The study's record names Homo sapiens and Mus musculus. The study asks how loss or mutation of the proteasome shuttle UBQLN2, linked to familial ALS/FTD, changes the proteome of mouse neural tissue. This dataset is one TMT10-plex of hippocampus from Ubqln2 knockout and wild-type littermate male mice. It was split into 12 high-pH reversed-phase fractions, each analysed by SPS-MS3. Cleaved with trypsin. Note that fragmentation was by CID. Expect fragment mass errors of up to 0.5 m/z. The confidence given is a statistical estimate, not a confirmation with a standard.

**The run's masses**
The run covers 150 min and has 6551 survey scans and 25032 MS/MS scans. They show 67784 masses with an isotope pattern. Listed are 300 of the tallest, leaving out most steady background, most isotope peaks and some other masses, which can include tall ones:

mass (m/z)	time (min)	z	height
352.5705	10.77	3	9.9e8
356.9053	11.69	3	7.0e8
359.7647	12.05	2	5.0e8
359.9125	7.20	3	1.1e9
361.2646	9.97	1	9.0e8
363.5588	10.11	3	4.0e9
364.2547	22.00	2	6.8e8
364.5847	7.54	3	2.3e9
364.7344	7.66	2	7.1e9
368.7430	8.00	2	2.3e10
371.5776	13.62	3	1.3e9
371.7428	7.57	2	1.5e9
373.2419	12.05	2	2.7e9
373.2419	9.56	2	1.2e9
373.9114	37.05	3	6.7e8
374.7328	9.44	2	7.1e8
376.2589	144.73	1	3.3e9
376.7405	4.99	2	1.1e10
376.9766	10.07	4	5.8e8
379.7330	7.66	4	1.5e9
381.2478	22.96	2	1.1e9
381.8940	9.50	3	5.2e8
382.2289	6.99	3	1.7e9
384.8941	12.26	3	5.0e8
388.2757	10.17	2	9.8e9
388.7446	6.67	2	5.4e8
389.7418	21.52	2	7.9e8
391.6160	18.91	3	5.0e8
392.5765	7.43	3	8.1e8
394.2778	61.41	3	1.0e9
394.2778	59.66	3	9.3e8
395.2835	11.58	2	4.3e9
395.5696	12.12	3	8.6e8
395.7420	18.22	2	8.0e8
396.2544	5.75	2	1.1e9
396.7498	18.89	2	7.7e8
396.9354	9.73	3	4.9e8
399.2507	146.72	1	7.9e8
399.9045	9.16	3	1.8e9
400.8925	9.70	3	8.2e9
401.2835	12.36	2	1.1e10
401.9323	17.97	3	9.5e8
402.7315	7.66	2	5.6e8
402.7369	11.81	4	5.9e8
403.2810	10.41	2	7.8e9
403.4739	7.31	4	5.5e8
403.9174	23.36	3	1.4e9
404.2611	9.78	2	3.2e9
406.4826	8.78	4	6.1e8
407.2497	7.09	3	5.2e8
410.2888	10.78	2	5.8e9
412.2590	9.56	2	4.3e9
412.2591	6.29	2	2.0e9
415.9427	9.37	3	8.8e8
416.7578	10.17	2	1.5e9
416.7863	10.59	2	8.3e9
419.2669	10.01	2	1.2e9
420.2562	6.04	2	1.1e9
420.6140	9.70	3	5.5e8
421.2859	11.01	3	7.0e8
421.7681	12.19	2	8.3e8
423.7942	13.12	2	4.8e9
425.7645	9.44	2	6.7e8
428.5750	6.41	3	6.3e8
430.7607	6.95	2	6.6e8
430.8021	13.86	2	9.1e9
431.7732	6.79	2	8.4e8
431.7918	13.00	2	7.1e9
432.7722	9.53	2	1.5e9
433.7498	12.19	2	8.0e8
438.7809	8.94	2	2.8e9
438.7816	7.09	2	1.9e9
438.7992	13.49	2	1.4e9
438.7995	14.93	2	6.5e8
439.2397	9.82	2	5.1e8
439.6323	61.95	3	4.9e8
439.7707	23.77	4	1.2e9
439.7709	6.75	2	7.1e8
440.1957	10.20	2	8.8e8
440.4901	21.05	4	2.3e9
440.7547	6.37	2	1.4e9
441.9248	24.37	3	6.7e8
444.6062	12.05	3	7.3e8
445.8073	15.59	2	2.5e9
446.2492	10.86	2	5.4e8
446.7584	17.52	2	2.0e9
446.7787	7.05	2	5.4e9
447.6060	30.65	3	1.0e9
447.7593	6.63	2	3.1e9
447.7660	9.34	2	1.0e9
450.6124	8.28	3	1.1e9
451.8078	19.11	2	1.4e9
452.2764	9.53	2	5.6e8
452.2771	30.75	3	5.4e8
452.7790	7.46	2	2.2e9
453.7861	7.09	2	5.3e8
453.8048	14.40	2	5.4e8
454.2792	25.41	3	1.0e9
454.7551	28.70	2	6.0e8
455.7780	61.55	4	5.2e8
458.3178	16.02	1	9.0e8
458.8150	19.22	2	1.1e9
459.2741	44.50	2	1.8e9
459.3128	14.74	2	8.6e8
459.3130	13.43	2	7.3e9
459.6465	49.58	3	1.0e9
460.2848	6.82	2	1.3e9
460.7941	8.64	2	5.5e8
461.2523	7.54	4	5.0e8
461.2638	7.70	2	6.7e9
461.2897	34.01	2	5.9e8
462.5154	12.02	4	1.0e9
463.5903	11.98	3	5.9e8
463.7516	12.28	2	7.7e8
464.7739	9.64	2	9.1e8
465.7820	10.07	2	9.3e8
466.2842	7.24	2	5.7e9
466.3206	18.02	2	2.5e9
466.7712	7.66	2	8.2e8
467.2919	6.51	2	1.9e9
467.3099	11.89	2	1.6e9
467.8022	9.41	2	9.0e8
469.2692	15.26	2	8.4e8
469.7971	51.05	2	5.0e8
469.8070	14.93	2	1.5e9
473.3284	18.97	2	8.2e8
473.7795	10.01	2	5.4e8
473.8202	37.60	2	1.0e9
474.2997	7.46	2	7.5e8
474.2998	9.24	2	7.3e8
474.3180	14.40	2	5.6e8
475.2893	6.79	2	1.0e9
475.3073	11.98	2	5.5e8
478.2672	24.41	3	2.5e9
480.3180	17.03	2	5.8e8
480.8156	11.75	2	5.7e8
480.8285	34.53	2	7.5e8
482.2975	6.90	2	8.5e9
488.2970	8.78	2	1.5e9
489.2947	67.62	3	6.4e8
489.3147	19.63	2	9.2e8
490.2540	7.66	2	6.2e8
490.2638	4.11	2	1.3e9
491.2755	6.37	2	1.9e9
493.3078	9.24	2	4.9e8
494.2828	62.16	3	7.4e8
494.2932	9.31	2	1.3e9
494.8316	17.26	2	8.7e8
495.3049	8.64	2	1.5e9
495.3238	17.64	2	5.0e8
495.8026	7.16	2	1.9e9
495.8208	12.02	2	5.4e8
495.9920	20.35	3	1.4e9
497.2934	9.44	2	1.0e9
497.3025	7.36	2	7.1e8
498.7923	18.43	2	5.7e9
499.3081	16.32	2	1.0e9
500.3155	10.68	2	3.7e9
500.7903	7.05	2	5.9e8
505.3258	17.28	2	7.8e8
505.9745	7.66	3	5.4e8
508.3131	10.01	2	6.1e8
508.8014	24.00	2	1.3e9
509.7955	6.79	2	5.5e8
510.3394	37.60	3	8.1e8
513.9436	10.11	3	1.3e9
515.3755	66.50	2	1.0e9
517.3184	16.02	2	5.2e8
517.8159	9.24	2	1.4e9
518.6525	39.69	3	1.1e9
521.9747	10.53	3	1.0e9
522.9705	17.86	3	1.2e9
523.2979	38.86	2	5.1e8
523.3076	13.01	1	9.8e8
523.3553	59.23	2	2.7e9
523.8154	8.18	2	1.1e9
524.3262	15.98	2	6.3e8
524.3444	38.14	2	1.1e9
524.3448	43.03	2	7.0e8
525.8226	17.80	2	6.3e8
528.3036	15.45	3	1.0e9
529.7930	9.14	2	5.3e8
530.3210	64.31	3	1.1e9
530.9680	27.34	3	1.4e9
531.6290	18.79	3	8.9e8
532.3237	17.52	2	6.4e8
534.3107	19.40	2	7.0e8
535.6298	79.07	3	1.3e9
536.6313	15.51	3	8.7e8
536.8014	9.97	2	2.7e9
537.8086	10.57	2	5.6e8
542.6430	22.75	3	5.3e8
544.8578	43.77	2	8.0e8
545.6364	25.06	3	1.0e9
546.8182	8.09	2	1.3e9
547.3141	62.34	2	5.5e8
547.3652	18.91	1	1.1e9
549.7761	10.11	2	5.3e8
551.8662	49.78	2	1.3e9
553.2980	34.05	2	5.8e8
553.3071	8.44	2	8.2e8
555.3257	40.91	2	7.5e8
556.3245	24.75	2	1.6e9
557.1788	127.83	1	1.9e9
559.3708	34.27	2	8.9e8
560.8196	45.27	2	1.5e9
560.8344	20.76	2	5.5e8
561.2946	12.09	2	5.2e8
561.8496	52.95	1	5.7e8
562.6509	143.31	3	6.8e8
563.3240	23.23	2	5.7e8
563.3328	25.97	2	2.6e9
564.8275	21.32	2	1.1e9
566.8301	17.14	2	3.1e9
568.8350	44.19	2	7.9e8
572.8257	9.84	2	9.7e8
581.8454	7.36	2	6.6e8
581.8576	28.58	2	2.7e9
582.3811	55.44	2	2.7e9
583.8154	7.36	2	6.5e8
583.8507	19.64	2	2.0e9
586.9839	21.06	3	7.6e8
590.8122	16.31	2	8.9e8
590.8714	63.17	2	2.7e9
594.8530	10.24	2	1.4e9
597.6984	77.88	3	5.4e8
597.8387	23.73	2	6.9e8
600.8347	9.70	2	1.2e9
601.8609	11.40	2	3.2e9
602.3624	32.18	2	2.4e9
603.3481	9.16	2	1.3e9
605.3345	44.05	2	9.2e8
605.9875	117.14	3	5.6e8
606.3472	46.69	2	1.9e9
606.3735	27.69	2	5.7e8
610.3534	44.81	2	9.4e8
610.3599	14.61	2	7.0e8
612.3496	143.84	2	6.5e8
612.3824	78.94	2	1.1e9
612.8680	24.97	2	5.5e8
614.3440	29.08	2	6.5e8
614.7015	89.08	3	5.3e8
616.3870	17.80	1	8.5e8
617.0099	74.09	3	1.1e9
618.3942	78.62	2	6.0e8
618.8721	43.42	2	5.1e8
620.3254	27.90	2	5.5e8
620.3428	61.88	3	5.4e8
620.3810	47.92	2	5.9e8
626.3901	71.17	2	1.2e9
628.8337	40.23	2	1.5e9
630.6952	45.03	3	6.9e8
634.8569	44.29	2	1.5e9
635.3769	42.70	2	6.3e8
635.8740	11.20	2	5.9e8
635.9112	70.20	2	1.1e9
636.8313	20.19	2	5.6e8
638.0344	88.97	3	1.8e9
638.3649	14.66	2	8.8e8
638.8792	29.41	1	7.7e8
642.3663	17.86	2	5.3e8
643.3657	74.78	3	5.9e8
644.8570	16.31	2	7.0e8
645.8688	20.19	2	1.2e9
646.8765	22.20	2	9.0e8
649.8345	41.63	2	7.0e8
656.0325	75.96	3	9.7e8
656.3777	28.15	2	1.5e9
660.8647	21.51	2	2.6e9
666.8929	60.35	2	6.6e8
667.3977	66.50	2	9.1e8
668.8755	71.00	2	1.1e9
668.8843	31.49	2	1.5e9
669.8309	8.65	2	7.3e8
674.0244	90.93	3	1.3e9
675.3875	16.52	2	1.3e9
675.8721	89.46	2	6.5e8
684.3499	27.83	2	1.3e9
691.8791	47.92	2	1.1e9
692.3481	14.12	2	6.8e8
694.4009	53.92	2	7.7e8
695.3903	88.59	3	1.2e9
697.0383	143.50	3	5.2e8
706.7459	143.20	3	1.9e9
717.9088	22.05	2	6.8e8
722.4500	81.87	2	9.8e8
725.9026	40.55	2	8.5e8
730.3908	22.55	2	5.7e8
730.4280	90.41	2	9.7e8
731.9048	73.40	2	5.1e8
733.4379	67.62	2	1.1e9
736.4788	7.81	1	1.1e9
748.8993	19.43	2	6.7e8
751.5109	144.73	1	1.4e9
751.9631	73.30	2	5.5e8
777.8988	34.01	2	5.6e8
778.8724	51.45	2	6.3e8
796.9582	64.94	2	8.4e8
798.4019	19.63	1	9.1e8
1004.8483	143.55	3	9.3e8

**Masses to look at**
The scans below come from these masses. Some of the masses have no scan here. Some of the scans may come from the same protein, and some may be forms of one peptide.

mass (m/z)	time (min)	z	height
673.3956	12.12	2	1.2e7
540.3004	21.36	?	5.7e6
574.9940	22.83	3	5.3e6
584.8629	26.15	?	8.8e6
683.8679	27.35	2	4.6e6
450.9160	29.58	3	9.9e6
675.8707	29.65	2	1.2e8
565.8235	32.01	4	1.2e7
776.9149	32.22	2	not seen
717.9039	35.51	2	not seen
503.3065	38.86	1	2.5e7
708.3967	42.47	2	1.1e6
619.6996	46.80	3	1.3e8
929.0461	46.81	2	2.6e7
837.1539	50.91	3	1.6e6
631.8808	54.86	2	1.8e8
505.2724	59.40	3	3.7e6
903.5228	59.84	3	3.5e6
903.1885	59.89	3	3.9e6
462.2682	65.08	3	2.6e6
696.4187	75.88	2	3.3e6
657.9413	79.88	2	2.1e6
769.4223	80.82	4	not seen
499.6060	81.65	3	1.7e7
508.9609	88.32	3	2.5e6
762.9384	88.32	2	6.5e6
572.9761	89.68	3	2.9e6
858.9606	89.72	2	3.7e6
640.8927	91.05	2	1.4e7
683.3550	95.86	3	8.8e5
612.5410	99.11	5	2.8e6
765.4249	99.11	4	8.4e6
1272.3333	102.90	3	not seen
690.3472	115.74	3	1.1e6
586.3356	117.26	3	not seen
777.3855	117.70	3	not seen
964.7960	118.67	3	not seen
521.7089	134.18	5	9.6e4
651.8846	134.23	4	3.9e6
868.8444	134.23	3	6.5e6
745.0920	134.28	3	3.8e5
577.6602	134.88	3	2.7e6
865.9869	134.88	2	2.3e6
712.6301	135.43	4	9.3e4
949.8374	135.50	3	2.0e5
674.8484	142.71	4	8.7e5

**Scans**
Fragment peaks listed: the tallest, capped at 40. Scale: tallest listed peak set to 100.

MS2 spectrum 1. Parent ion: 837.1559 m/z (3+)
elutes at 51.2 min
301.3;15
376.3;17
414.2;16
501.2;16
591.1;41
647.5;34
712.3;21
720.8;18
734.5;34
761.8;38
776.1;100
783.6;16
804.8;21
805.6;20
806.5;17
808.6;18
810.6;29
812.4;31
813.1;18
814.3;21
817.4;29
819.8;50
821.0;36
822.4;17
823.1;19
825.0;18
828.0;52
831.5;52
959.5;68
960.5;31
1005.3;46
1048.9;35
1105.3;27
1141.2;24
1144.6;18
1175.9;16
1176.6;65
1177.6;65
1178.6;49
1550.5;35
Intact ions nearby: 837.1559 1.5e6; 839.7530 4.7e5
Fragment assignments:
m/z 376.3: y1
m/z 647.5: y4
m/z 734.5: y5
m/z 959.5: y7
m/z 814.3: y13²⁺
m/z 1005.3: y16²⁺
m/z 1048.9: y17²⁺
m/z 1105.3: y18²⁺
m/z 301.3: b1
m/z 414.2: b2
m/z 501.2: b3
m/z 712.3: b11²⁺
m/z 776.1: b12²⁺
m/z 831.5: precursor-H2O³⁺
Candidate: (+229.16)-ALSPQRPLTTQQPQSGTLK(+229.16) (firm)

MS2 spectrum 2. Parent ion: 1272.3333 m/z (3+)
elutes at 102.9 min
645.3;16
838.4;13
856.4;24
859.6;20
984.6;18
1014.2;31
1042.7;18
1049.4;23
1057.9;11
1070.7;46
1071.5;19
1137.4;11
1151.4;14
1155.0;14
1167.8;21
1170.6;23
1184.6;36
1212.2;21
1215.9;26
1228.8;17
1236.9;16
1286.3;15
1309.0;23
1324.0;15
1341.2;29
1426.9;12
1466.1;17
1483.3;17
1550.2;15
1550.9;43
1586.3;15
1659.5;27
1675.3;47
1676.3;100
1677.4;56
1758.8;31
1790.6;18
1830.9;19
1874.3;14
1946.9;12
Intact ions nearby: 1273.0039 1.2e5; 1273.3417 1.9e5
Fragment assignments:
m/z 1151.4: y8
m/z 1676.3: y13
m/z 1049.4: y17²⁺
m/z 1550.2: y27²⁺
m/z 1586.3: y28²⁺
m/z 1057.9: y28³⁺
m/z 645.3: b4
m/z 1042.7: b9
m/z 1170.6: b10
m/z 859.6: b15²⁺
m/z 1014.2: b18²⁺
m/z 1070.7: b19²⁺
m/z 1677.4: y13 M+1
Candidate: (+229.16)-AESQAPAASQPSEPHPVLIPSININSETTENK(+229.16) (good)

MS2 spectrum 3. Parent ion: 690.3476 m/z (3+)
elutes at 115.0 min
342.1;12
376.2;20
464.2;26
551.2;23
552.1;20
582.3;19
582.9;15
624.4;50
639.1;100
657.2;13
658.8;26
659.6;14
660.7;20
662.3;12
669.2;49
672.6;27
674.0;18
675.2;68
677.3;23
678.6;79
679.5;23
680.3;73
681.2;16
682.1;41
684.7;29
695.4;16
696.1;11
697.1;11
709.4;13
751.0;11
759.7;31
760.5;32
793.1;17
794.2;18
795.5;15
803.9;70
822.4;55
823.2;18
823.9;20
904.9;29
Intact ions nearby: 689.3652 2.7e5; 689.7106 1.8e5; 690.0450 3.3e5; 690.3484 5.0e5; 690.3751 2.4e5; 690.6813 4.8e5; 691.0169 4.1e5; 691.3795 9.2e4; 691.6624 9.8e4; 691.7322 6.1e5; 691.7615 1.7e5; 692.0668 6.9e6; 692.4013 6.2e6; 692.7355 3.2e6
Fragment assignments:
m/z 464.2: y4
m/z 551.2: y5
m/z 680.3: y6
m/z 624.4: y11²⁺
m/z 822.4: b6
m/z 582.3: b9²⁺
m/z 639.1: b10²⁺
m/z 695.4: b11²⁺
m/z 759.7: b12²⁺
m/z 904.9: b15²⁺
m/z 751.0: b12-H2O²⁺
m/z 681.2: y6 M+1
m/z 823.2: b6 M+1
Candidate: (+229.16)-LSTGSFPEDLLESDSSR (good)

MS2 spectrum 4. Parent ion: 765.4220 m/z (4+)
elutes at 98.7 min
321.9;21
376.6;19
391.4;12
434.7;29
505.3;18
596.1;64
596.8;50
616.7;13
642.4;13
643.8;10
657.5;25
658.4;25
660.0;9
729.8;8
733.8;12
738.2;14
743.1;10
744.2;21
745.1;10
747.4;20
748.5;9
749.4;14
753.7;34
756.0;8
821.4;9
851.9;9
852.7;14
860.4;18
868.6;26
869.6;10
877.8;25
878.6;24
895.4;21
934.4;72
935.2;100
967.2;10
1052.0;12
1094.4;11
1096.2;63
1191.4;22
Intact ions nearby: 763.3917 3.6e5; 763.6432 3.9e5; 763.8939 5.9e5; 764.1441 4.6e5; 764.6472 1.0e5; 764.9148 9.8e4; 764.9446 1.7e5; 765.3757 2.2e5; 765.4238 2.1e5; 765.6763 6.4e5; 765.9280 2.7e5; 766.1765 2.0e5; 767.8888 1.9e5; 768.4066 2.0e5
Fragment assignments:
m/z 505.3: y2
m/z 642.4: y3
m/z 321.9: y3²⁺
m/z 868.6: y5
m/z 434.7: y5²⁺
m/z 596.8: y8²⁺
m/z 1052.0: y14²⁺
m/z 733.8: y15³⁺
m/z 747.4: b5
m/z 860.4: b6
m/z 821.4: b11²⁺
m/z 934.4: b13²⁺
m/z 1096.2: b16²⁺
m/z 748.5: b5 M+1
m/z 869.6: y5 M+1
Candidate: (+229.16)-EEMGALPK(+229.16)PETILPPEPEHEK(+229.16) (firm)

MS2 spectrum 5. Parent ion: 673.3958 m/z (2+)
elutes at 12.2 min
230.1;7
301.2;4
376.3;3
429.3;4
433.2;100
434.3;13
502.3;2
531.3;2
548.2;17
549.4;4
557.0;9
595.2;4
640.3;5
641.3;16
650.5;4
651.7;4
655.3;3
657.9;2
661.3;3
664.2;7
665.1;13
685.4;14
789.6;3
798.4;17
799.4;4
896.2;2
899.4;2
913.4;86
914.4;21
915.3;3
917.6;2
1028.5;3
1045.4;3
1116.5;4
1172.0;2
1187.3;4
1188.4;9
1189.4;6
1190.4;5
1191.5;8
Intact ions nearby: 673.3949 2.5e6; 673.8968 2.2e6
Fragment assignments:
m/z 376.3: y1
m/z 433.2: y2
m/z 548.2: y3
m/z 661.3: y4
m/z 1045.4: y7
m/z 301.2: b1
m/z 429.3: b2
m/z 685.4: b4
m/z 798.4: b5
m/z 913.4: b6
m/z 531.3: y3-NH3
m/z 1028.5: y7-NH3
m/z 665.1: precursor-NH3²⁺
m/z 434.3: y2 M+1
m/z 549.4: y3 M+1
m/z 799.4: b5 M+1
m/z 914.4: b6 M+1
Candidate: (+229.16)-AQQQLN(+0.98)GK(+229.16) (firm)

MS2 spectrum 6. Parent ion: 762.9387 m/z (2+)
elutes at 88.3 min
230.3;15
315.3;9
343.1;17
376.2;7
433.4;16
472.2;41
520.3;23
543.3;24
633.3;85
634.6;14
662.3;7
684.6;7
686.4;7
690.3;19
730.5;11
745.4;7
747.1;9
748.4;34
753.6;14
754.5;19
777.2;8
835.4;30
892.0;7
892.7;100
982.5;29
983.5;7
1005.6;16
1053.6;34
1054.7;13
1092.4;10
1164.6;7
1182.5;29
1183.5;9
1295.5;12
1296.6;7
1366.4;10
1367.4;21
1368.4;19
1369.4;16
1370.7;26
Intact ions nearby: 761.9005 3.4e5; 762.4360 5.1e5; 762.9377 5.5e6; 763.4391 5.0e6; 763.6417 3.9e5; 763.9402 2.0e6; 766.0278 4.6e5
Fragment assignments:
m/z 376.2: y1
m/z 433.4: y2
m/z 520.3: y3
m/z 633.3: y4
m/z 748.4: y5
m/z 835.4: y6
m/z 982.5: y7
m/z 1053.6: y8
m/z 1182.5: y9
m/z 343.1: b1
m/z 472.2: b2
m/z 543.3: b3
m/z 690.3: b4
m/z 777.2: b5
m/z 892.7: b6
m/z 1005.6: b7
m/z 1092.4: b8
m/z 730.5: y5-H2O
m/z 1164.6: y9-H2O
m/z 315.3: a1
m/z 662.3: a4
m/z 983.5: y7 M+1
m/z 1054.7: y8 M+1
m/z 1183.5: y9 M+1
Candidate: (+229.16)-LEAFSDLSGK(+229.16) (firm)

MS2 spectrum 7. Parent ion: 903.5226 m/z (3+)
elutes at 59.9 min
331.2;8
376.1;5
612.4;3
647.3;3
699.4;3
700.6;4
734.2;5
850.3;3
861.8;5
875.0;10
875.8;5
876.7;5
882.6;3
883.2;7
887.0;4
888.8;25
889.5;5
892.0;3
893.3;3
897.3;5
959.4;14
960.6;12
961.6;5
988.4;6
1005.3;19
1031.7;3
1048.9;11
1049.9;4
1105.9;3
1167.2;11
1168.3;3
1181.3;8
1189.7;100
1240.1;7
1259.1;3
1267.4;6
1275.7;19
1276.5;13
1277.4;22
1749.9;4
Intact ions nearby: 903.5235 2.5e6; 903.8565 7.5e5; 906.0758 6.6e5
Fragment assignments:
m/z 376.1: y1
m/z 647.3: y4
m/z 734.2: y5
m/z 1005.3: y16²⁺
m/z 1048.9: y17²⁺
m/z 1105.9: y18²⁺
m/z 1189.7: y20²⁺
m/z 331.2: b1
m/z 612.4: b4
m/z 699.4: b5
m/z 875.0: b14²⁺
m/z 988.4: b16²⁺
m/z 1031.7: b17²⁺
m/z 1167.2: b20²⁺
Candidate: (+229.16)-TPALSPQRPLTTQQPQ(+0.98)SGTLK(+229.16) (speculative); alternatively (+229.16)-TPALSPQRPLTTQQ(+0.98)PQSGTLK(+229.16) (speculative); alternatively (+229.16)-TPALSPQRPLTTQ(+0.98)QPQSGTLK(+229.16) (speculative); alternatively (+229.16)-TPALSPQ(+0.98)RPLTTQQPQSGTLK(+229.16) (speculative)

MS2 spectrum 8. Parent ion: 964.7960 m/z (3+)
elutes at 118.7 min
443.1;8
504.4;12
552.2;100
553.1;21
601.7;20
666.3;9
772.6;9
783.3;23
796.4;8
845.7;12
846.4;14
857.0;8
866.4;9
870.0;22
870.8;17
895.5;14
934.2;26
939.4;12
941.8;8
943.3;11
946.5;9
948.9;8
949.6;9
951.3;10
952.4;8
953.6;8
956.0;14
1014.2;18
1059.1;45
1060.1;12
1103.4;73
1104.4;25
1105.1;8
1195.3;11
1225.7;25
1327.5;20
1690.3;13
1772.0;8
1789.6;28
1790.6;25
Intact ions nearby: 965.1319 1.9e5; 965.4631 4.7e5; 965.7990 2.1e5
Fragment assignments:
m/z 504.4: y2
m/z 846.4: y5
m/z 1103.4: y7
m/z 552.2: y7²⁺
m/z 601.7: y8²⁺
m/z 666.3: y9²⁺
m/z 783.3: y11²⁺
m/z 857.0: y12²⁺
m/z 1014.2: y15²⁺
m/z 1225.7: y18²⁺
m/z 443.1: b4
m/z 866.4: b7
m/z 1327.5: b11
m/z 845.7: b14²⁺
m/z 1789.6: b15
m/z 895.5: b15²⁺
m/z 1195.3: b20²⁺
m/z 948.9: y14-NH3²⁺
m/z 1104.4: y7 M+1
m/z 1790.6: b15 M+1
Candidate: NTLNPYYNEAFSFEVPC(+57.02)DQVQK(+229.16) (good)

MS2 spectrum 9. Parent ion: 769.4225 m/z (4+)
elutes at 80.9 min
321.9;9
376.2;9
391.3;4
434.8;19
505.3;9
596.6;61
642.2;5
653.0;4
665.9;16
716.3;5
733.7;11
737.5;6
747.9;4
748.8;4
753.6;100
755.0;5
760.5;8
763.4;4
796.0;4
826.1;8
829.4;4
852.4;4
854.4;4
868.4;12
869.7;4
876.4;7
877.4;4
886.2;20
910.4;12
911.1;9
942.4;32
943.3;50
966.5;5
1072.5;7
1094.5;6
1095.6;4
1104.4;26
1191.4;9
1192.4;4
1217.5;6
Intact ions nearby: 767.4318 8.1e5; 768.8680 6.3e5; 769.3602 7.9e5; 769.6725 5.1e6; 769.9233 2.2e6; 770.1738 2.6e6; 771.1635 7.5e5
Compared with scan 4, this peptide measures about 16.00 Da heavier. Recurring here: scan 4's y2, y3, y3²⁺, y5, y5²⁺, y8²⁺ and y15³⁺. Shifted by that mass, divided by the ion's charge: scan 4's b5 to 763.4, b6 to 876.4, b11²⁺ to 829.4, b13²⁺ to 942.4, b16²⁺ to 1104.4.
Fragment assignments:
m/z 376.2: y1
m/z 505.3: y2
m/z 642.2: y3
m/z 321.9: y3²⁺
m/z 868.4: y5
m/z 434.8: y5²⁺
m/z 1094.5: y7
m/z 596.6: y8²⁺
m/z 653.0: y9²⁺
m/z 733.7: y15³⁺
m/z 763.4: b5
m/z 876.4: b6
m/z 665.9: b8²⁺
m/z 829.4: b11²⁺
m/z 886.2: b12²⁺
m/z 942.4: b13²⁺
m/z 1104.4: b16²⁺
m/z 877.4: b6 M+1
m/z 1095.6: y7 M+1
Candidate: (+229.16)-EEM(+15.99)GALPK(+229.16)PETILPPEPEHEK(+229.16) (firm)

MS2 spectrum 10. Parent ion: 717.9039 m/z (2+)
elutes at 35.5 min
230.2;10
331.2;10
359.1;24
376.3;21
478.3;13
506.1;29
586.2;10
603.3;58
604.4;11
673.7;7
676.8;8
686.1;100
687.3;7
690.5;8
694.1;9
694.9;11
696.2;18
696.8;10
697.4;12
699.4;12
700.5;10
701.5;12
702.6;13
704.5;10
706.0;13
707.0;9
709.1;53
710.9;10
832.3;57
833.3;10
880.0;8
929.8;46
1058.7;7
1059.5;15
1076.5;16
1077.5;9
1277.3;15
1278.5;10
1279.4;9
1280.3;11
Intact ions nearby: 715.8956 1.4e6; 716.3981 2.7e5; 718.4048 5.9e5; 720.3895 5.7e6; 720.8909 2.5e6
Fragment assignments:
m/z 376.3: y1
m/z 929.8: y6
m/z 1076.5: y7
m/z 359.1: b1
m/z 506.1: b2
m/z 1059.5: b7
m/z 1058.7: y7-H2O
m/z 699.4: b4-H2O
m/z 331.2: a1
m/z 478.3: a2
m/z 586.2: y3-NH3 or b3-NH3
m/z 603.3: y3 or b3
m/z 832.3: y5 or b5
m/z 709.1: precursor-H2O²⁺
m/z 1077.5: y7 M+1
Candidate: (+229.16)-EFPNDQVK(+229.16) (good)

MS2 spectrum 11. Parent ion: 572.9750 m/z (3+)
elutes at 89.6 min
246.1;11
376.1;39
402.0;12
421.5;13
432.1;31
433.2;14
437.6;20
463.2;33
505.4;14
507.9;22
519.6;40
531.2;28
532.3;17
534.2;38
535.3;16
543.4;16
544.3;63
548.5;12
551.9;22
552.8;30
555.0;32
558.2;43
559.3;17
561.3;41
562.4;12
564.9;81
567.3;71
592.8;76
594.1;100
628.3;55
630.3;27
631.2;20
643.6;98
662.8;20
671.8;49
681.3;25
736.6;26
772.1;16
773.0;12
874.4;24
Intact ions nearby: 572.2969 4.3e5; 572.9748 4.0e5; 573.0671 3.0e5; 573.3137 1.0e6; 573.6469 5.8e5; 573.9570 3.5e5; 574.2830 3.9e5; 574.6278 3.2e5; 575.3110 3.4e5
Fragment assignments:
m/z 246.1: y2
m/z 432.1: y3
m/z 531.2: y4
m/z 594.1: b10²⁺
m/z 643.6: b11²⁺
m/z 736.6: b12²⁺
m/z 772.1: b13²⁺
m/z 544.3: y10²⁺ or b9²⁺
m/z 630.3: y5 or b4
Candidate: (+229.16)-GVDEASADLVVWAR (good)

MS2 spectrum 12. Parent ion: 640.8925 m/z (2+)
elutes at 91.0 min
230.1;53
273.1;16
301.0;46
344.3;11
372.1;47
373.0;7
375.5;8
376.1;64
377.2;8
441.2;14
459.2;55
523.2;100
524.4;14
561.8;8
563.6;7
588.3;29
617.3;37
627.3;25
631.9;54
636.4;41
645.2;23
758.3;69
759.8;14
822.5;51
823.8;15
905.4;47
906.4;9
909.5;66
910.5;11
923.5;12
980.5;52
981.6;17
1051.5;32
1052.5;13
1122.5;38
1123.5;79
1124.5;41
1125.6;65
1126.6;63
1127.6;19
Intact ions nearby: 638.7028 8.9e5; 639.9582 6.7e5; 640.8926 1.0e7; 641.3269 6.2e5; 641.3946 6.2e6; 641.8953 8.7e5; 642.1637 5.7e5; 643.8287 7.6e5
Fragment assignments:
m/z 376.1: y1
m/z 523.2: y2
m/z 636.4: y3
m/z 822.5: y4
m/z 909.5: y5
m/z 980.5: y6
m/z 301.0: b1
m/z 372.1: b2
m/z 459.2: b3
m/z 645.2: b4
m/z 758.3: b5
m/z 905.4: b6
m/z 441.2: b3-H2O
m/z 627.3: b4-H2O
m/z 273.1: a1
m/z 344.3: a2
m/z 631.9: precursor-H2O²⁺
m/z 373.0: b2 M+1
m/z 377.2: y1 M+1
m/z 524.4: y2 M+1
m/z 906.4: b6 M+1
m/z 910.5: y5 M+1
m/z 981.6: y6 M+1
Candidate: (+229.16)-AASWLFK(+229.16) (firm)

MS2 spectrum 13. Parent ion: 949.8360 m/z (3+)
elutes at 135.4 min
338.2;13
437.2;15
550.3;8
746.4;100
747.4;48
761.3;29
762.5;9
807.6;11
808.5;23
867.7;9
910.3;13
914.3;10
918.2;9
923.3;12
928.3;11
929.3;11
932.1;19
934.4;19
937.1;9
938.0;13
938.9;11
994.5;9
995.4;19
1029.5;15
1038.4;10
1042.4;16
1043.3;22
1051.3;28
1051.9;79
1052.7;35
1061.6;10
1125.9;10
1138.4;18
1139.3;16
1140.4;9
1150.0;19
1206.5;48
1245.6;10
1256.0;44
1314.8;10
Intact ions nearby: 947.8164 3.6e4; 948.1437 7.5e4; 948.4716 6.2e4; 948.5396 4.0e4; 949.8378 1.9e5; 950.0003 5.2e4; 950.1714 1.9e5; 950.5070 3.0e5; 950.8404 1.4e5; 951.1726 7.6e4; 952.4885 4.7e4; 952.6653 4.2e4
Fragment assignments:
m/z 338.2: y2
m/z 437.2: y3
m/z 550.3: y4
m/z 746.4: y6
m/z 1061.6: y9
m/z 910.3: y16²⁺
m/z 1029.5: b9
m/z 1245.6: b11
m/z 938.0: b17²⁺
m/z 995.4: b18²⁺
m/z 1051.9: b19²⁺
m/z 1150.0: b21²⁺
m/z 1206.5: b22²⁺
m/z 1256.0: b23²⁺
m/z 747.4: y6 M+1
Candidate: (+229.16)-AAASLGDTLSEQQLGDSDIPVIVYR (good)

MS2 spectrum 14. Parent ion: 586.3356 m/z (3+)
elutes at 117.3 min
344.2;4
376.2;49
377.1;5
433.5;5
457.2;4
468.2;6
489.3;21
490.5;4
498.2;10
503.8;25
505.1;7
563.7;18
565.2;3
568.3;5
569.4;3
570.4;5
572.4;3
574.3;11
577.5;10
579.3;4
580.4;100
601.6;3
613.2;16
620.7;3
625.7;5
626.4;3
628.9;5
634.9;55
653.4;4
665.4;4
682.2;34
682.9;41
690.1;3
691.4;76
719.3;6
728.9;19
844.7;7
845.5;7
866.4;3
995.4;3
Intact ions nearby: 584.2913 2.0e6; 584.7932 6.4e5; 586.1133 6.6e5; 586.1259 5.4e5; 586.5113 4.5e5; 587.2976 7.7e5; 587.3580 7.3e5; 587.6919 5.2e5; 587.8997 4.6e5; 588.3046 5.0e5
Fragment assignments:
m/z 376.2: y1
m/z 489.3: y2
m/z 719.3: b4
m/z 866.4: b5
m/z 995.4: b6
m/z 498.2: b6²⁺
m/z 634.9: b9²⁺
m/z 691.4: b10²⁺
m/z 682.2: b10-H2O²⁺
m/z 580.4: precursor-H2O³⁺
m/z 377.1: y1 M+1
Candidate: (+229.16)-TFQLFEGDTLK(+229.16) (firm)

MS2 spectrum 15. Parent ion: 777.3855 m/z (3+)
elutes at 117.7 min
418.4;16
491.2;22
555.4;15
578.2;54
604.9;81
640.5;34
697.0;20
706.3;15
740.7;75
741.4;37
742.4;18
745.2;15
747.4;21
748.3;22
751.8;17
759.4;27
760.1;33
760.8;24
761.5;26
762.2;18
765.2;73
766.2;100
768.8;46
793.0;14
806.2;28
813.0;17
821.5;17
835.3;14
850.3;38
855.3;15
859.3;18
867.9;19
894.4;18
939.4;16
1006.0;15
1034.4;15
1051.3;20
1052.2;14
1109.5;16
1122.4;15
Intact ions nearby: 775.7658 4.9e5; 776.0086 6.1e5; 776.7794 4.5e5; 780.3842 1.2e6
Fragment assignments:
m/z 578.2: y4
m/z 706.3: y5
m/z 850.3: y7
m/z 1051.3: y9
m/z 1122.4: y10
m/z 747.4: b4
m/z 894.4: b5
m/z 1109.5: b7
m/z 604.9: b8²⁺
m/z 640.5: b9²⁺
m/z 740.7: b11²⁺
m/z 813.0: b13²⁺
m/z 1034.4: y9-NH3
m/z 867.9: b14-H2O²⁺
m/z 1052.2: y9 M+1
Candidate: (+229.16)-LQYLFSQVANSGSQC(+57.02)DQR (firm)

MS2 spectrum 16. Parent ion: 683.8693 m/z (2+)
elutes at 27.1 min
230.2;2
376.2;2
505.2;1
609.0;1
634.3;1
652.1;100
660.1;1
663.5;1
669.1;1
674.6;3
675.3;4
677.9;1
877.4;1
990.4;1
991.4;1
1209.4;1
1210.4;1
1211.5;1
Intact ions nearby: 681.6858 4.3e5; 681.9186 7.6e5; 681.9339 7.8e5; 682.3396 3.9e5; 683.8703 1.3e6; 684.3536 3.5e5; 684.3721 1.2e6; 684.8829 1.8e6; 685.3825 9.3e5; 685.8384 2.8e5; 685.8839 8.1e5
Fragment assignments:
m/z 376.2: y1
m/z 505.2: y2
m/z 634.3: y3
m/z 991.4: b7
m/z 674.6: precursor-H2O²⁺
Candidate: (+229.16)-M(+15.99)LGGEEEK(+229.16) (fair)

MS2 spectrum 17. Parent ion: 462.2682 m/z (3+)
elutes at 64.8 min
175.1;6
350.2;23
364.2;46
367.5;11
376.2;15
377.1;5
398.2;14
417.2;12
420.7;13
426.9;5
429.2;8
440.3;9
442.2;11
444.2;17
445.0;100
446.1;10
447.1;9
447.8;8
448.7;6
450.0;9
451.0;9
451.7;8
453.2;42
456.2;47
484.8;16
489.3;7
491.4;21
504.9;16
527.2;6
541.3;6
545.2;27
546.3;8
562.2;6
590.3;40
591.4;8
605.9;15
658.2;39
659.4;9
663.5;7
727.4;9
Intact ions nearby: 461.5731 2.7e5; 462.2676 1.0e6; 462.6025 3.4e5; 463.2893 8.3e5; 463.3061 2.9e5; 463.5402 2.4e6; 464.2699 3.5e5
Fragment assignments:
m/z 175.1: y1
m/z 417.2: y3
m/z 545.2: y4
m/z 658.2: y5
m/z 398.2: y6²⁺
m/z 447.8: y7²⁺
m/z 504.9: y8²⁺
m/z 590.3: b3
m/z 727.4: b4
m/z 364.2: b4²⁺
m/z 420.7: b5²⁺
m/z 484.8: b6²⁺
m/z 541.3: b7²⁺
m/z 605.9: b8²⁺
m/z 527.2: y4-H2O
m/z 562.2: a3
m/z 456.2: precursor-H2O³⁺
m/z 546.3: y4 M+1
m/z 591.4: b3 M+1
m/z 659.4: y5 M+1
Candidate: (+229.16)-FNVHLQLER (firm)

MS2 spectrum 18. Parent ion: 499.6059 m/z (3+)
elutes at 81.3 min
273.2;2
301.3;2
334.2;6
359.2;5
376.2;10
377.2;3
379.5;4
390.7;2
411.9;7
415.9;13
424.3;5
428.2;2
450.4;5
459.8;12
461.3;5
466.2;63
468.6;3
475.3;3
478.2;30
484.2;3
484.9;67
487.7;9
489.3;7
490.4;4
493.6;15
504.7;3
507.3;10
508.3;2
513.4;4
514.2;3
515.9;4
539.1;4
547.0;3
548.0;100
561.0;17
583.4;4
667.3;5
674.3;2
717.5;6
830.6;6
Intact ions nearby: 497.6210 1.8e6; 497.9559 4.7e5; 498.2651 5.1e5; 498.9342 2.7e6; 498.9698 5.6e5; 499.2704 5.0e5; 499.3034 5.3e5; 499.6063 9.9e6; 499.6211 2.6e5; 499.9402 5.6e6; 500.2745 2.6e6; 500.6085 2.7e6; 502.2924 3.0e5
Fragment assignments:
m/z 376.2: y1
m/z 507.3: y2
m/z 667.3: y3
m/z 334.2: y3²⁺
m/z 390.7: y4²⁺
m/z 504.7: y6²⁺
m/z 717.5: b4
m/z 415.9: b5²⁺
m/z 561.0: b7²⁺
m/z 461.3: a2
m/z 493.6: precursor-H2O³⁺
m/z 377.2: y1 M+1
m/z 508.3: y2 M+1
Candidate: (+229.16)-C(+57.02)VIDIC(+57.02)MK(+229.16) (good)

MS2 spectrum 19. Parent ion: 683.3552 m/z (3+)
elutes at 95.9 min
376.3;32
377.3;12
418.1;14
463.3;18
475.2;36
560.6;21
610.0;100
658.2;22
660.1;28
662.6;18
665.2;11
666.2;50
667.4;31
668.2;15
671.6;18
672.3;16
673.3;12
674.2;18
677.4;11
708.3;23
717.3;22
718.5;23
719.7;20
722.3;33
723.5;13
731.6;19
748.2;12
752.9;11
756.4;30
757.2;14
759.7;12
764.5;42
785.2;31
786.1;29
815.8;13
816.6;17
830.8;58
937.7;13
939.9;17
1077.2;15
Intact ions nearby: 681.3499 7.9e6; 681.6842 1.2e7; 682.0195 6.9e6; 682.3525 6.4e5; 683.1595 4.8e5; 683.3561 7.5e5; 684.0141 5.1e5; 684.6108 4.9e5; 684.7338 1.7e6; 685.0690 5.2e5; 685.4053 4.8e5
Fragment assignments: none
Candidate: unidentified

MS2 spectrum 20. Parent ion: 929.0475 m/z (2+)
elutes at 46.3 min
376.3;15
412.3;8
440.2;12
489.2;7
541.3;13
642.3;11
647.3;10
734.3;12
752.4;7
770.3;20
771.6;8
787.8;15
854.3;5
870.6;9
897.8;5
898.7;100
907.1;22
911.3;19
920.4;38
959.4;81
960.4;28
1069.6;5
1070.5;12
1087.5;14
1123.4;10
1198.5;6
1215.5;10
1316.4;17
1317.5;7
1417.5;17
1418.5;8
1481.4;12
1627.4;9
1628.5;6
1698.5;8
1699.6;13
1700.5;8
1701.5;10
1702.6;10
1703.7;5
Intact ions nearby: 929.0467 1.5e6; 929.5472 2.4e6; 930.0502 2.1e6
Compared with scan 1, the neutral mass is about 652.37 Da lighter. Recurring here: that scan's y1, y4, y5 and y7.
Fragment assignments:
m/z 376.3: y1
m/z 489.2: y2
m/z 647.3: y4
m/z 734.3: y5
m/z 959.4: y7
m/z 1087.5: y8
m/z 1215.5: y9
m/z 1316.4: y10
m/z 1417.5: y11
m/z 440.2: b2
m/z 541.3: b3
m/z 642.3: b4
m/z 770.3: b5
m/z 1123.4: b8
m/z 1069.6: y8-H2O
m/z 1070.5: y8-NH3
m/z 1198.5: y9-NH3
m/z 752.4: b5-H2O
m/z 412.3: a2
m/z 920.4: precursor-H2O²⁺
m/z 960.4: y7 M+1
m/z 1317.5: y10 M+1
m/z 1418.5: y11 M+1
Candidate: (+229.16)-PLTTQQPQSGTLK(+229.16) (firm)

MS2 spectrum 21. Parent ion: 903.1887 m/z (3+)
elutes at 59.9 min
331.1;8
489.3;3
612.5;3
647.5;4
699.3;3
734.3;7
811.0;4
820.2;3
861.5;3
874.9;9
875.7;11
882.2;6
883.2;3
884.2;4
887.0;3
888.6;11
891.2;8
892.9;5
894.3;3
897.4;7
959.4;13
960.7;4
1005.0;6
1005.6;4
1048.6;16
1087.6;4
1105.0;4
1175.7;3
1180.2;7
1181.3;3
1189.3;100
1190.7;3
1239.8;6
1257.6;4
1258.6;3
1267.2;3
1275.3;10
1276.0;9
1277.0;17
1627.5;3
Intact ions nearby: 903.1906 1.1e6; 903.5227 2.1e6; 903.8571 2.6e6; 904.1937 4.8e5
Relative to scan 1, the neutral mass is about 198.10 Da heavier. Recurring here: that scan's y4, y5, y7, y16²⁺, y17²⁺ and y18²⁺. Shifted by that mass, divided by the ion's charge: scan 1's b3 to 699.3 (b5 here), b11²⁺ to 811.0 (b13²⁺ here), b12²⁺ to 874.9 (b14²⁺ here).
Fragment assignments:
m/z 489.3: y2
m/z 647.5: y4
m/z 734.3: y5
m/z 959.4: y7
m/z 1087.6: y8
m/z 892.9: y14²⁺
m/z 1005.0: y16²⁺
m/z 1048.6: y17²⁺
m/z 1105.0: y18²⁺
m/z 1189.3: y20²⁺
m/z 331.1: b1
m/z 699.3: b5
m/z 811.0: b13²⁺
m/z 874.9: b14²⁺
m/z 1180.2: y20-H2O²⁺
m/z 897.4: precursor-H2O³⁺
Candidate: (+229.16)-TPALSPQRPLTTQQPQSGTLK(+229.16) (firm)

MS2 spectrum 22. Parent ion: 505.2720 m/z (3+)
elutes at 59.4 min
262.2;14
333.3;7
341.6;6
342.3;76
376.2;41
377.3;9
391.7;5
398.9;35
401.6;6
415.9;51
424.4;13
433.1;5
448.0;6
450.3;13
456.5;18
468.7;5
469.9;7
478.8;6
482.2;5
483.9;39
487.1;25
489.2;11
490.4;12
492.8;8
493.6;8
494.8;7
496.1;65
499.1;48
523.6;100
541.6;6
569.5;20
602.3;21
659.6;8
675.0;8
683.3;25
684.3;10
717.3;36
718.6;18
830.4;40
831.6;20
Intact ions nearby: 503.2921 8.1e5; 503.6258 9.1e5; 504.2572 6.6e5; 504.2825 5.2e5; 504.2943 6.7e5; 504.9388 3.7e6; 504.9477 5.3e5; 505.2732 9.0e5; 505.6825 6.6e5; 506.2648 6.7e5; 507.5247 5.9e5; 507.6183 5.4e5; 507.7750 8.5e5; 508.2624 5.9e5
Fragment assignments:
m/z 376.2: y1
m/z 262.2: y2²⁺
m/z 683.3: y3
m/z 342.3: y3²⁺
m/z 398.9: y4²⁺
m/z 456.5: y5²⁺
m/z 489.2: b2
m/z 602.3: b3
m/z 717.3: b4
m/z 830.4: b5
m/z 415.9: b5²⁺
m/z 496.1: b6²⁺
m/z 569.5: b7²⁺
m/z 499.1: precursor-H2O³⁺
m/z 377.3: y1 M+1
m/z 684.3: y3 M+1
m/z 831.6: b5 M+1
Candidate: (+229.16)-C(+57.02)VIDIC(+57.02)M(+15.99)K(+229.16) at M+1 (firm)

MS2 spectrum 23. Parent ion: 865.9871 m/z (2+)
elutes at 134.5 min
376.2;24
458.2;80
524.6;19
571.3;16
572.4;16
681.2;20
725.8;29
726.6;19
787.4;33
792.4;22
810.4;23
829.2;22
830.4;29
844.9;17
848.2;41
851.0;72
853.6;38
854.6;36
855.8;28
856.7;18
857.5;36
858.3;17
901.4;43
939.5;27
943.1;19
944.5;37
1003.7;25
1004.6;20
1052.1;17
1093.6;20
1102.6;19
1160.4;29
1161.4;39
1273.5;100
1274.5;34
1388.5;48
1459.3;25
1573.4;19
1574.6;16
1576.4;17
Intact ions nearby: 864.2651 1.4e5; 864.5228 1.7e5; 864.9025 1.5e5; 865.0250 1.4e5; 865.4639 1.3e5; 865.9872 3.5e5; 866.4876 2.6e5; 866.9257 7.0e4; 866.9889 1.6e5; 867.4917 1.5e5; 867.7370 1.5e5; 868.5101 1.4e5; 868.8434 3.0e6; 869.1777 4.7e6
Fragment assignments:
m/z 830.4: y7
m/z 944.5: y8
m/z 1160.4: y10
m/z 1273.5: y11
m/z 1388.5: y12
m/z 458.2: b2
m/z 571.3: b3
m/z 787.4: b5
m/z 901.4: b6
m/z 1161.4: b8
m/z 1274.5: y11 M+1
Candidate: (+229.16)-LDLSENFLQAVPR (firm)

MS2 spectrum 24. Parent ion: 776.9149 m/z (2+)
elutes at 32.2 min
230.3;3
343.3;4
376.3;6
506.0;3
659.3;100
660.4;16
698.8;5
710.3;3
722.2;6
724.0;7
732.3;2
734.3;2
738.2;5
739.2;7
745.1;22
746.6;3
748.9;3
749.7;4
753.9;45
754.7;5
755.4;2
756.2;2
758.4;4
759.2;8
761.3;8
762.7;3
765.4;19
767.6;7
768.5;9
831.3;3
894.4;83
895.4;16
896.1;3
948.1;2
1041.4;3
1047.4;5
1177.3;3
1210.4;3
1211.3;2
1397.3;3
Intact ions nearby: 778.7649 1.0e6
Fragment assignments:
m/z 376.3: y1
m/z 659.3: y4
m/z 831.3: y6
m/z 1047.4: y8
m/z 1210.4: y9
m/z 343.3: b1
m/z 894.4: b6
m/z 761.3: b5-H2O
m/z 660.4: y4 M+1
m/z 895.4: b6 M+1
m/z 1211.3: y9 M+1
Candidate: (+229.16)-LYSEGDPGEK(+229.16) (good)

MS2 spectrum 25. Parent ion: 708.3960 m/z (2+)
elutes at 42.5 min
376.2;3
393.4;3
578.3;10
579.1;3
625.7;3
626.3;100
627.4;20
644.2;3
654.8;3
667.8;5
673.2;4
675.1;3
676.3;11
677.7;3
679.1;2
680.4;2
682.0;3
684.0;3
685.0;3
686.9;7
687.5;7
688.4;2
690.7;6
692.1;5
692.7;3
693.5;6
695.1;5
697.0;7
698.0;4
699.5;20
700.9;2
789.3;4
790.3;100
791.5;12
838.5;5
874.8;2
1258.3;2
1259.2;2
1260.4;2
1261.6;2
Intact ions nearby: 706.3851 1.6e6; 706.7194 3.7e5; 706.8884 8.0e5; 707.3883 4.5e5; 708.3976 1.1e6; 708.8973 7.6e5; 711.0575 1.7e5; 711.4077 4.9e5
Fragment assignments:
m/z 626.3: y5
m/z 838.5: y7
m/z 578.3: b3
m/z 790.3: b5
m/z 699.5: precursor-H2O²⁺
m/z 627.4: y5 M+1
m/z 791.5: b5 M+1
Candidate: (+229.16)-YGQPDPLLQR (good)

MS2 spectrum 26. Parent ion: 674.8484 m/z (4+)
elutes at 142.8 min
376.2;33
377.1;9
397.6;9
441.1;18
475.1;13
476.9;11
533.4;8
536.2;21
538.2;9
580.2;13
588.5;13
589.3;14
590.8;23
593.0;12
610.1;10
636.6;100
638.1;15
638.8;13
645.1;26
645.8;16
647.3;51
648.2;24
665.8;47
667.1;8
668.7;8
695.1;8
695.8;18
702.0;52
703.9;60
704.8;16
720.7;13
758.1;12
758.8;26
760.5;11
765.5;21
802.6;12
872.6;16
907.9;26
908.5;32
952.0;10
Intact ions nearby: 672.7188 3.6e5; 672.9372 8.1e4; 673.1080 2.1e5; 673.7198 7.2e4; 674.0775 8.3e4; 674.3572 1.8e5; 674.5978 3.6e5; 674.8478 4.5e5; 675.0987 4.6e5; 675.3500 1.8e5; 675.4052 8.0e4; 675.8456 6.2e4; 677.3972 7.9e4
Fragment assignments:
m/z 376.2: y1
m/z 536.2: y2
m/z 476.9: y7²⁺
m/z 533.4: y8²⁺
m/z 647.3: y10²⁺
m/z 703.9: y11²⁺
m/z 760.5: y12²⁺
m/z 702.0: b10²⁺
m/z 758.8: b11²⁺
m/z 872.6: b13²⁺
m/z 907.9: b14²⁺
m/z 589.3: a3
m/z 377.1: y1 M+1
Candidate: (+229.16)-C(+57.02)VQEAEETLLIDIASNSGC(+57.02)K(+229.16) at M+1 (firm)

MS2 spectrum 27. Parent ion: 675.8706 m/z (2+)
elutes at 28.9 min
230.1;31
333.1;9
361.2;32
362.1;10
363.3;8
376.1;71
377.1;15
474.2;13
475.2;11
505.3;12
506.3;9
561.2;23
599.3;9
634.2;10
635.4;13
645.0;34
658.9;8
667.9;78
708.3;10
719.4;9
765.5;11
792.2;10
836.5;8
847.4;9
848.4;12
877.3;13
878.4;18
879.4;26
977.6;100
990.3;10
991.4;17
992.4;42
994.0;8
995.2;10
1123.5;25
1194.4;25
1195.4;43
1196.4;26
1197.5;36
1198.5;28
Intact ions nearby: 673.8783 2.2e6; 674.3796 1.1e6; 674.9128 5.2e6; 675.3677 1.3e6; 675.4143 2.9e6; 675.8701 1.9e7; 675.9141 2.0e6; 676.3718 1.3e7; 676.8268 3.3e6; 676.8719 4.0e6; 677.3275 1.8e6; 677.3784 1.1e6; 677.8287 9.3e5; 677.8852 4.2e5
Fragment assignments:
m/z 376.1: y1
m/z 505.3: y2
m/z 634.2: y3
m/z 877.3: y6
m/z 990.3: y7
m/z 361.2: b1
m/z 474.2: b2
m/z 333.1: a1
m/z 362.1: b1 M+1
m/z 377.1: y1 M+1
Candidate: (+229.16)-MLGGEEEK(+229.16) (good); alternatively (+229.16)-MLEENEK(+229.16) (speculative)

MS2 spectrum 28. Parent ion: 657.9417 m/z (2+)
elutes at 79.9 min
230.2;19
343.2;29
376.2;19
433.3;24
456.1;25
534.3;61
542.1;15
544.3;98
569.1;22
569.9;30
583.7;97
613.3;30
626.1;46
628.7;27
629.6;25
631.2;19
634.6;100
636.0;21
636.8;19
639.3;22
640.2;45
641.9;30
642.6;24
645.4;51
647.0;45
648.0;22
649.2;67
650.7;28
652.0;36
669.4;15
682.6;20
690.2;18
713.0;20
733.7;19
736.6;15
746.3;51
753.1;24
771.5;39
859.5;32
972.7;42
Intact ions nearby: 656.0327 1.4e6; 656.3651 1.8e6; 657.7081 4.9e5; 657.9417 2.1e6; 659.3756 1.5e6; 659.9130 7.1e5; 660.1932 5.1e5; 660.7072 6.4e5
Fragment assignments:
m/z 376.2: y1
m/z 544.3: y3
m/z 645.4: y4
m/z 746.3: y5
m/z 859.5: y6
m/z 972.7: y7
m/z 343.2: b1
m/z 456.1: b2
m/z 771.5: b5
m/z 649.2: precursor-H2O²⁺
Candidate: (+229.16)-LLLTTPAK(+229.16) (good)

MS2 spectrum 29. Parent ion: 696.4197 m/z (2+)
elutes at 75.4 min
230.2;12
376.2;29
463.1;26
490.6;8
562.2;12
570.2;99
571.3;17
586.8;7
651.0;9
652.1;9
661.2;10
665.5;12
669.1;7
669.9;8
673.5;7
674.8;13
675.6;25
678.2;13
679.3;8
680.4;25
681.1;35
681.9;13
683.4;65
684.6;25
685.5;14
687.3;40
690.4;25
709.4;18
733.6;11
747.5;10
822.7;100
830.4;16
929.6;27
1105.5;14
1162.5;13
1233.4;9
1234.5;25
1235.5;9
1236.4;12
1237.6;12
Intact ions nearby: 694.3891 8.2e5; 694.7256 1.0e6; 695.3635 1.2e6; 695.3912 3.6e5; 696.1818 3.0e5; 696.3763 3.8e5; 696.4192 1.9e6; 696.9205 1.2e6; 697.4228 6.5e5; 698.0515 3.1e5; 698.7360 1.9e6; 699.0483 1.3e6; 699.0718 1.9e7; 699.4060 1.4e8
Fragment assignments:
m/z 376.2: y1
m/z 463.1: y2
m/z 562.2: y3
m/z 709.4: y4
m/z 822.7: y5
m/z 1105.5: y8
m/z 570.2: b4
m/z 683.4: b5
m/z 830.4: b6
m/z 929.6: b7
m/z 687.3: precursor-H2O²⁺
m/z 571.3: b4 M+1
Candidate: (+229.16)-GPADIFVSK(+229.16) (firm)

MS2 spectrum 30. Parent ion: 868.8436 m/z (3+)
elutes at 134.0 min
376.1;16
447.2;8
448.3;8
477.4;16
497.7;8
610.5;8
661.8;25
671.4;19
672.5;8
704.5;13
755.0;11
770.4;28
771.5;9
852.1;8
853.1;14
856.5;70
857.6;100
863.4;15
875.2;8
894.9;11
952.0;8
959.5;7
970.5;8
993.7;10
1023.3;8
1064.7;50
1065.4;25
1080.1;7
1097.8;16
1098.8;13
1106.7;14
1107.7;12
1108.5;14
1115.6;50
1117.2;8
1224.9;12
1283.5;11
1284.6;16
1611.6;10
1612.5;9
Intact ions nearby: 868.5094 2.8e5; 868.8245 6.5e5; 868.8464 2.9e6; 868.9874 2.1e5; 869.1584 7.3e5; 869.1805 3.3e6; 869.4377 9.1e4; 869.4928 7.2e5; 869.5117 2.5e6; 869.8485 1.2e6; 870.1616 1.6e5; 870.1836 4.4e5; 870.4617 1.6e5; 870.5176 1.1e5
Fragment assignments:
m/z 376.1: y1
m/z 447.2: y2
m/z 856.5: y6
m/z 993.7: y7
m/z 661.8: y10²⁺
m/z 671.4: b4
m/z 770.4: b5
m/z 1097.8: b8
m/z 1283.5: b10
m/z 875.2: b14²⁺
m/z 1023.3: b17²⁺
m/z 1115.6: b19²⁺
m/z 672.5: b4 M+1
m/z 771.5: b5 M+1
m/z 1098.8: b8 M+1
Candidate: (+229.16)-SLQLVVLDADTINHPAQLAK(+229.16) (firm)

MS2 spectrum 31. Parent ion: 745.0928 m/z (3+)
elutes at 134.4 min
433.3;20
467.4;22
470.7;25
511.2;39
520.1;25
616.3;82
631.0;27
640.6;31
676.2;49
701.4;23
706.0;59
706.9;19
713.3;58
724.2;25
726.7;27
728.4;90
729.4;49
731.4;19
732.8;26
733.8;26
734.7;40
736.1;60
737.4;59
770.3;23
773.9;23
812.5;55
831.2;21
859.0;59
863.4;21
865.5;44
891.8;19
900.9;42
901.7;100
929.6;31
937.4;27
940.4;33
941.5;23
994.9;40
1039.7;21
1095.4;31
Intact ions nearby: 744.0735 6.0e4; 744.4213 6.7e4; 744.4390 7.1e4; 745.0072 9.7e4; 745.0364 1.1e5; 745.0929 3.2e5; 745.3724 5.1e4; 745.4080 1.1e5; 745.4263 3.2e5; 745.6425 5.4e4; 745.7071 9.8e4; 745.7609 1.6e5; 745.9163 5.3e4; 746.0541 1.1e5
Fragment assignments:
m/z 728.4: y6
m/z 865.5: y7
m/z 433.3: y7²⁺
m/z 1095.4: y9
m/z 616.3: b3
m/z 713.3: b4
m/z 812.5: b5
m/z 940.4: b6
m/z 1039.7: b7
m/z 859.0: b13²⁺
m/z 729.4: y6 M+1
m/z 941.5: b6 M+1
Candidate: (+229.16)-C(+57.02)LLPVQVVTEHPLELTR (firm)

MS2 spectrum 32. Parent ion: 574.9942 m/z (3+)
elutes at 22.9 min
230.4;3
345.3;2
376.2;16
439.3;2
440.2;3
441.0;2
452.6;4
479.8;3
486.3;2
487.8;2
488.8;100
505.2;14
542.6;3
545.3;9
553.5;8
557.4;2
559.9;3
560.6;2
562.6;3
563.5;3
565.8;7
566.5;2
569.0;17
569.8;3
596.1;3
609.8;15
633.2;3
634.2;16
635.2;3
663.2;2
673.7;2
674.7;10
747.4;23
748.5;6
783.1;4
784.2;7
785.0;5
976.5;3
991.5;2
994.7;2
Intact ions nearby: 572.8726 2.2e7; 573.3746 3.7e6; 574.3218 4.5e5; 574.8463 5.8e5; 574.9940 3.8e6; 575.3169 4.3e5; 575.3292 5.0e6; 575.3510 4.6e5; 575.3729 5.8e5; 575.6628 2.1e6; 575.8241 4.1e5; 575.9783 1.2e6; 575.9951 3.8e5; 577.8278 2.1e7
Fragment assignments:
m/z 376.2: y1
m/z 505.2: y2
m/z 634.2: y3
m/z 747.4: y4
m/z 976.5: b7
m/z 488.8: b7²⁺
m/z 545.3: b8²⁺
m/z 609.8: b9²⁺
m/z 674.7: b10²⁺
m/z 479.8: b7-H2O²⁺
m/z 569.0: precursor-H2O³⁺
m/z 635.2: y3 M+1
m/z 748.5: y4 M+1
Candidate: (+229.16)-RLSSTSDIEEK(+229.16) (firm)

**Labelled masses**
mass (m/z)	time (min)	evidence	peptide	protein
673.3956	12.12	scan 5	(+229.16)-AQQQLN(+0.98)GK(+229.16)	Slk
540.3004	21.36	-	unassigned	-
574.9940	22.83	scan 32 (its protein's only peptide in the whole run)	(+229.16)-RLSSTSDIEEK(+229.16)	Ppp1r12b (rests on one peptide)
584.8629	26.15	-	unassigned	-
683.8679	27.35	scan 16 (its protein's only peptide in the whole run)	(+229.16)-M(+15.99)LGGEEEK(+229.16) (uncertain)	Cplx2, if the peptide is right (rests on one peptide)
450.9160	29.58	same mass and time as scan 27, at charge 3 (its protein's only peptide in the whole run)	(+229.16)-MLGGEEEK(+229.16)	Cplx2 (rests on one peptide)
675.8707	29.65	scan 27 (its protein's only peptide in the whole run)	(+229.16)-MLGGEEEK(+229.16)	Cplx2 (rests on one peptide)
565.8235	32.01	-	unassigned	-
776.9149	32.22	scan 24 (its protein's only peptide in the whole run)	(+229.16)-LYSEGDPGEK(+229.16)	Nacc2 (rests on one peptide)
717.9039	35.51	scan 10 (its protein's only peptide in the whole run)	(+229.16)-EFPNDQVK(+229.16)	Fbxo44 (rests on one peptide)
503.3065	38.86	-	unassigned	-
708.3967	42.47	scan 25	(+229.16)-YGQPDPLLQR	Vps13d
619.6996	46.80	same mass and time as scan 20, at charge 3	(+229.16)-PLTTQQPQSGTLK(+229.16)	Syn2
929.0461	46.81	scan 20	(+229.16)-PLTTQQPQSGTLK(+229.16)	Syn2
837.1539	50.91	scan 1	(+229.16)-ALSPQRPLTTQQPQSGTLK(+229.16)	Syn2
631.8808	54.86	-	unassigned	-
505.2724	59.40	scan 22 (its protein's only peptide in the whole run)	(+229.16)-C(+57.02)VIDIC(+57.02)M(+15.99)K(+229.16) at M+1	Eif3d (rests on one peptide)
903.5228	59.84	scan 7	(+229.16)-TPALSPQRPLTTQQPQ(+0.98)SGTLK(+229.16) (only a guess)	Syn2, if the peptide is right
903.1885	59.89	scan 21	(+229.16)-TPALSPQRPLTTQQPQSGTLK(+229.16)	Syn2
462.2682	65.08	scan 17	(+229.16)-FNVHLQLER	Vps13d
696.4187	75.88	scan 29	(+229.16)-GPADIFVSK(+229.16)	Csmd1
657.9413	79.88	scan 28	(+229.16)-LLLTTPAK(+229.16)	Slit1
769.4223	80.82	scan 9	(+229.16)-EEM(+15.99)GALPK(+229.16)PETILPPEPEHEK(+229.16)	Slk
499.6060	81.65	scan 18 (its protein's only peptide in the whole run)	(+229.16)-C(+57.02)VIDIC(+57.02)MK(+229.16)	Eif3d (rests on one peptide)
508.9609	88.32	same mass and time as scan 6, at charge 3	(+229.16)-LEAFSDLSGK(+229.16)	Drp2
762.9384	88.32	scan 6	(+229.16)-LEAFSDLSGK(+229.16)	Drp2
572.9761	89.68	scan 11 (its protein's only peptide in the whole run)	(+229.16)-GVDEASADLVVWAR	Sdk2 (rests on one peptide)
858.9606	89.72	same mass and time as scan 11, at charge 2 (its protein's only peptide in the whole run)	(+229.16)-GVDEASADLVVWAR	Sdk2 (rests on one peptide)
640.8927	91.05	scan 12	(+229.16)-AASWLFK(+229.16)	Vps13d
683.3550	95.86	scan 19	unassigned	-
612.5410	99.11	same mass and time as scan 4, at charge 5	(+229.16)-EEMGALPK(+229.16)PETILPPEPEHEK(+229.16)	Slk
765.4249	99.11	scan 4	(+229.16)-EEMGALPK(+229.16)PETILPPEPEHEK(+229.16)	Slk
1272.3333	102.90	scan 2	(+229.16)-AESQAPAASQPSEPHPVLIPSININSETTENK(+229.16)	Slk
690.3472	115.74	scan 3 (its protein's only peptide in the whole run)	(+229.16)-LSTGSFPEDLLESDSSR	Arhgef11 (rests on one peptide)
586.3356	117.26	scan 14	(+229.16)-TFQLFEGDTLK(+229.16)	Csmd1
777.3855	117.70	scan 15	(+229.16)-LQYLFSQVANSGSQC(+57.02)DQR	Drp2
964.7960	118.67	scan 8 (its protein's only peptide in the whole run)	NTLNPYYNEAFSFEVPC(+57.02)DQVQK(+229.16)	Syt5 (rests on one peptide)
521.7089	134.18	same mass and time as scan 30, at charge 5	(+229.16)-SLQLVVLDADTINHPAQLAK(+229.16)	Cacnb3
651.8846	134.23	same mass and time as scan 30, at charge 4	(+229.16)-SLQLVVLDADTINHPAQLAK(+229.16)	Cacnb3
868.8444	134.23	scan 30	(+229.16)-SLQLVVLDADTINHPAQLAK(+229.16)	Cacnb3
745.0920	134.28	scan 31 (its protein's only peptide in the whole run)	(+229.16)-C(+57.02)LLPVQVVTEHPLELTR	Pcdhgc5 (rests on one peptide)
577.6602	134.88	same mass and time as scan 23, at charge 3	(+229.16)-LDLSENFLQAVPR	Slit1
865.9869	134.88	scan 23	(+229.16)-LDLSENFLQAVPR	Slit1
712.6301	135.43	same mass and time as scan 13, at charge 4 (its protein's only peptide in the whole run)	(+229.16)-AAASLGDTLSEQQLGDSDIPVIVYR	Arap1 (rests on one peptide)
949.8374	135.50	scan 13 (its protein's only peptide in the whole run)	(+229.16)-AAASLGDTLSEQQLGDSDIPVIVYR	Arap1 (rests on one peptide)
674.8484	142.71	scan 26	(+229.16)-C(+57.02)VQEAEETLLIDIASNSGC(+57.02)K(+229.16) at M+1	Ocrl

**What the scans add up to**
- Scans 1, 20 and 21: 3 peptides of Synapsin-2 (Syn2, Q64332). These scans cover residues 422-442 of its 586 residues. Scan 7 may belong here too.
- Scans 2, 4, 5 and 9: 3 peptides of STE20-like serine/threonine-protein kinase (Slk, O54988). These scans cover residues 690-742 and 842-849 of its 1233 residues.
- Scans 6 and 15: 2 peptides of Dystrophin-related protein 2 (Drp2, Q05AA6). These scans cover residues 97-106 and 512-529 of its 957 residues.
- Scans 12, 17 and 25: 3 peptides of Vacuolar protein sorting 13D (Vps13d, B1ART2). These scans cover residues 853-861, 1953-1962 and 2669-2675 of its 4390 residues.
- Scans 14 and 29: 2 peptides of CUB and sushi domain-containing protein 1 (Csmd1, Q923L3). These scans cover residues 1148-1158 and 3419-3427 of its 3564 residues.
- Scans 23 and 28: 2 peptides of Slit homolog 1 protein (Slit1, Q80TR4). These scans cover residues 138-150 and 903-910 of its 1531 residues.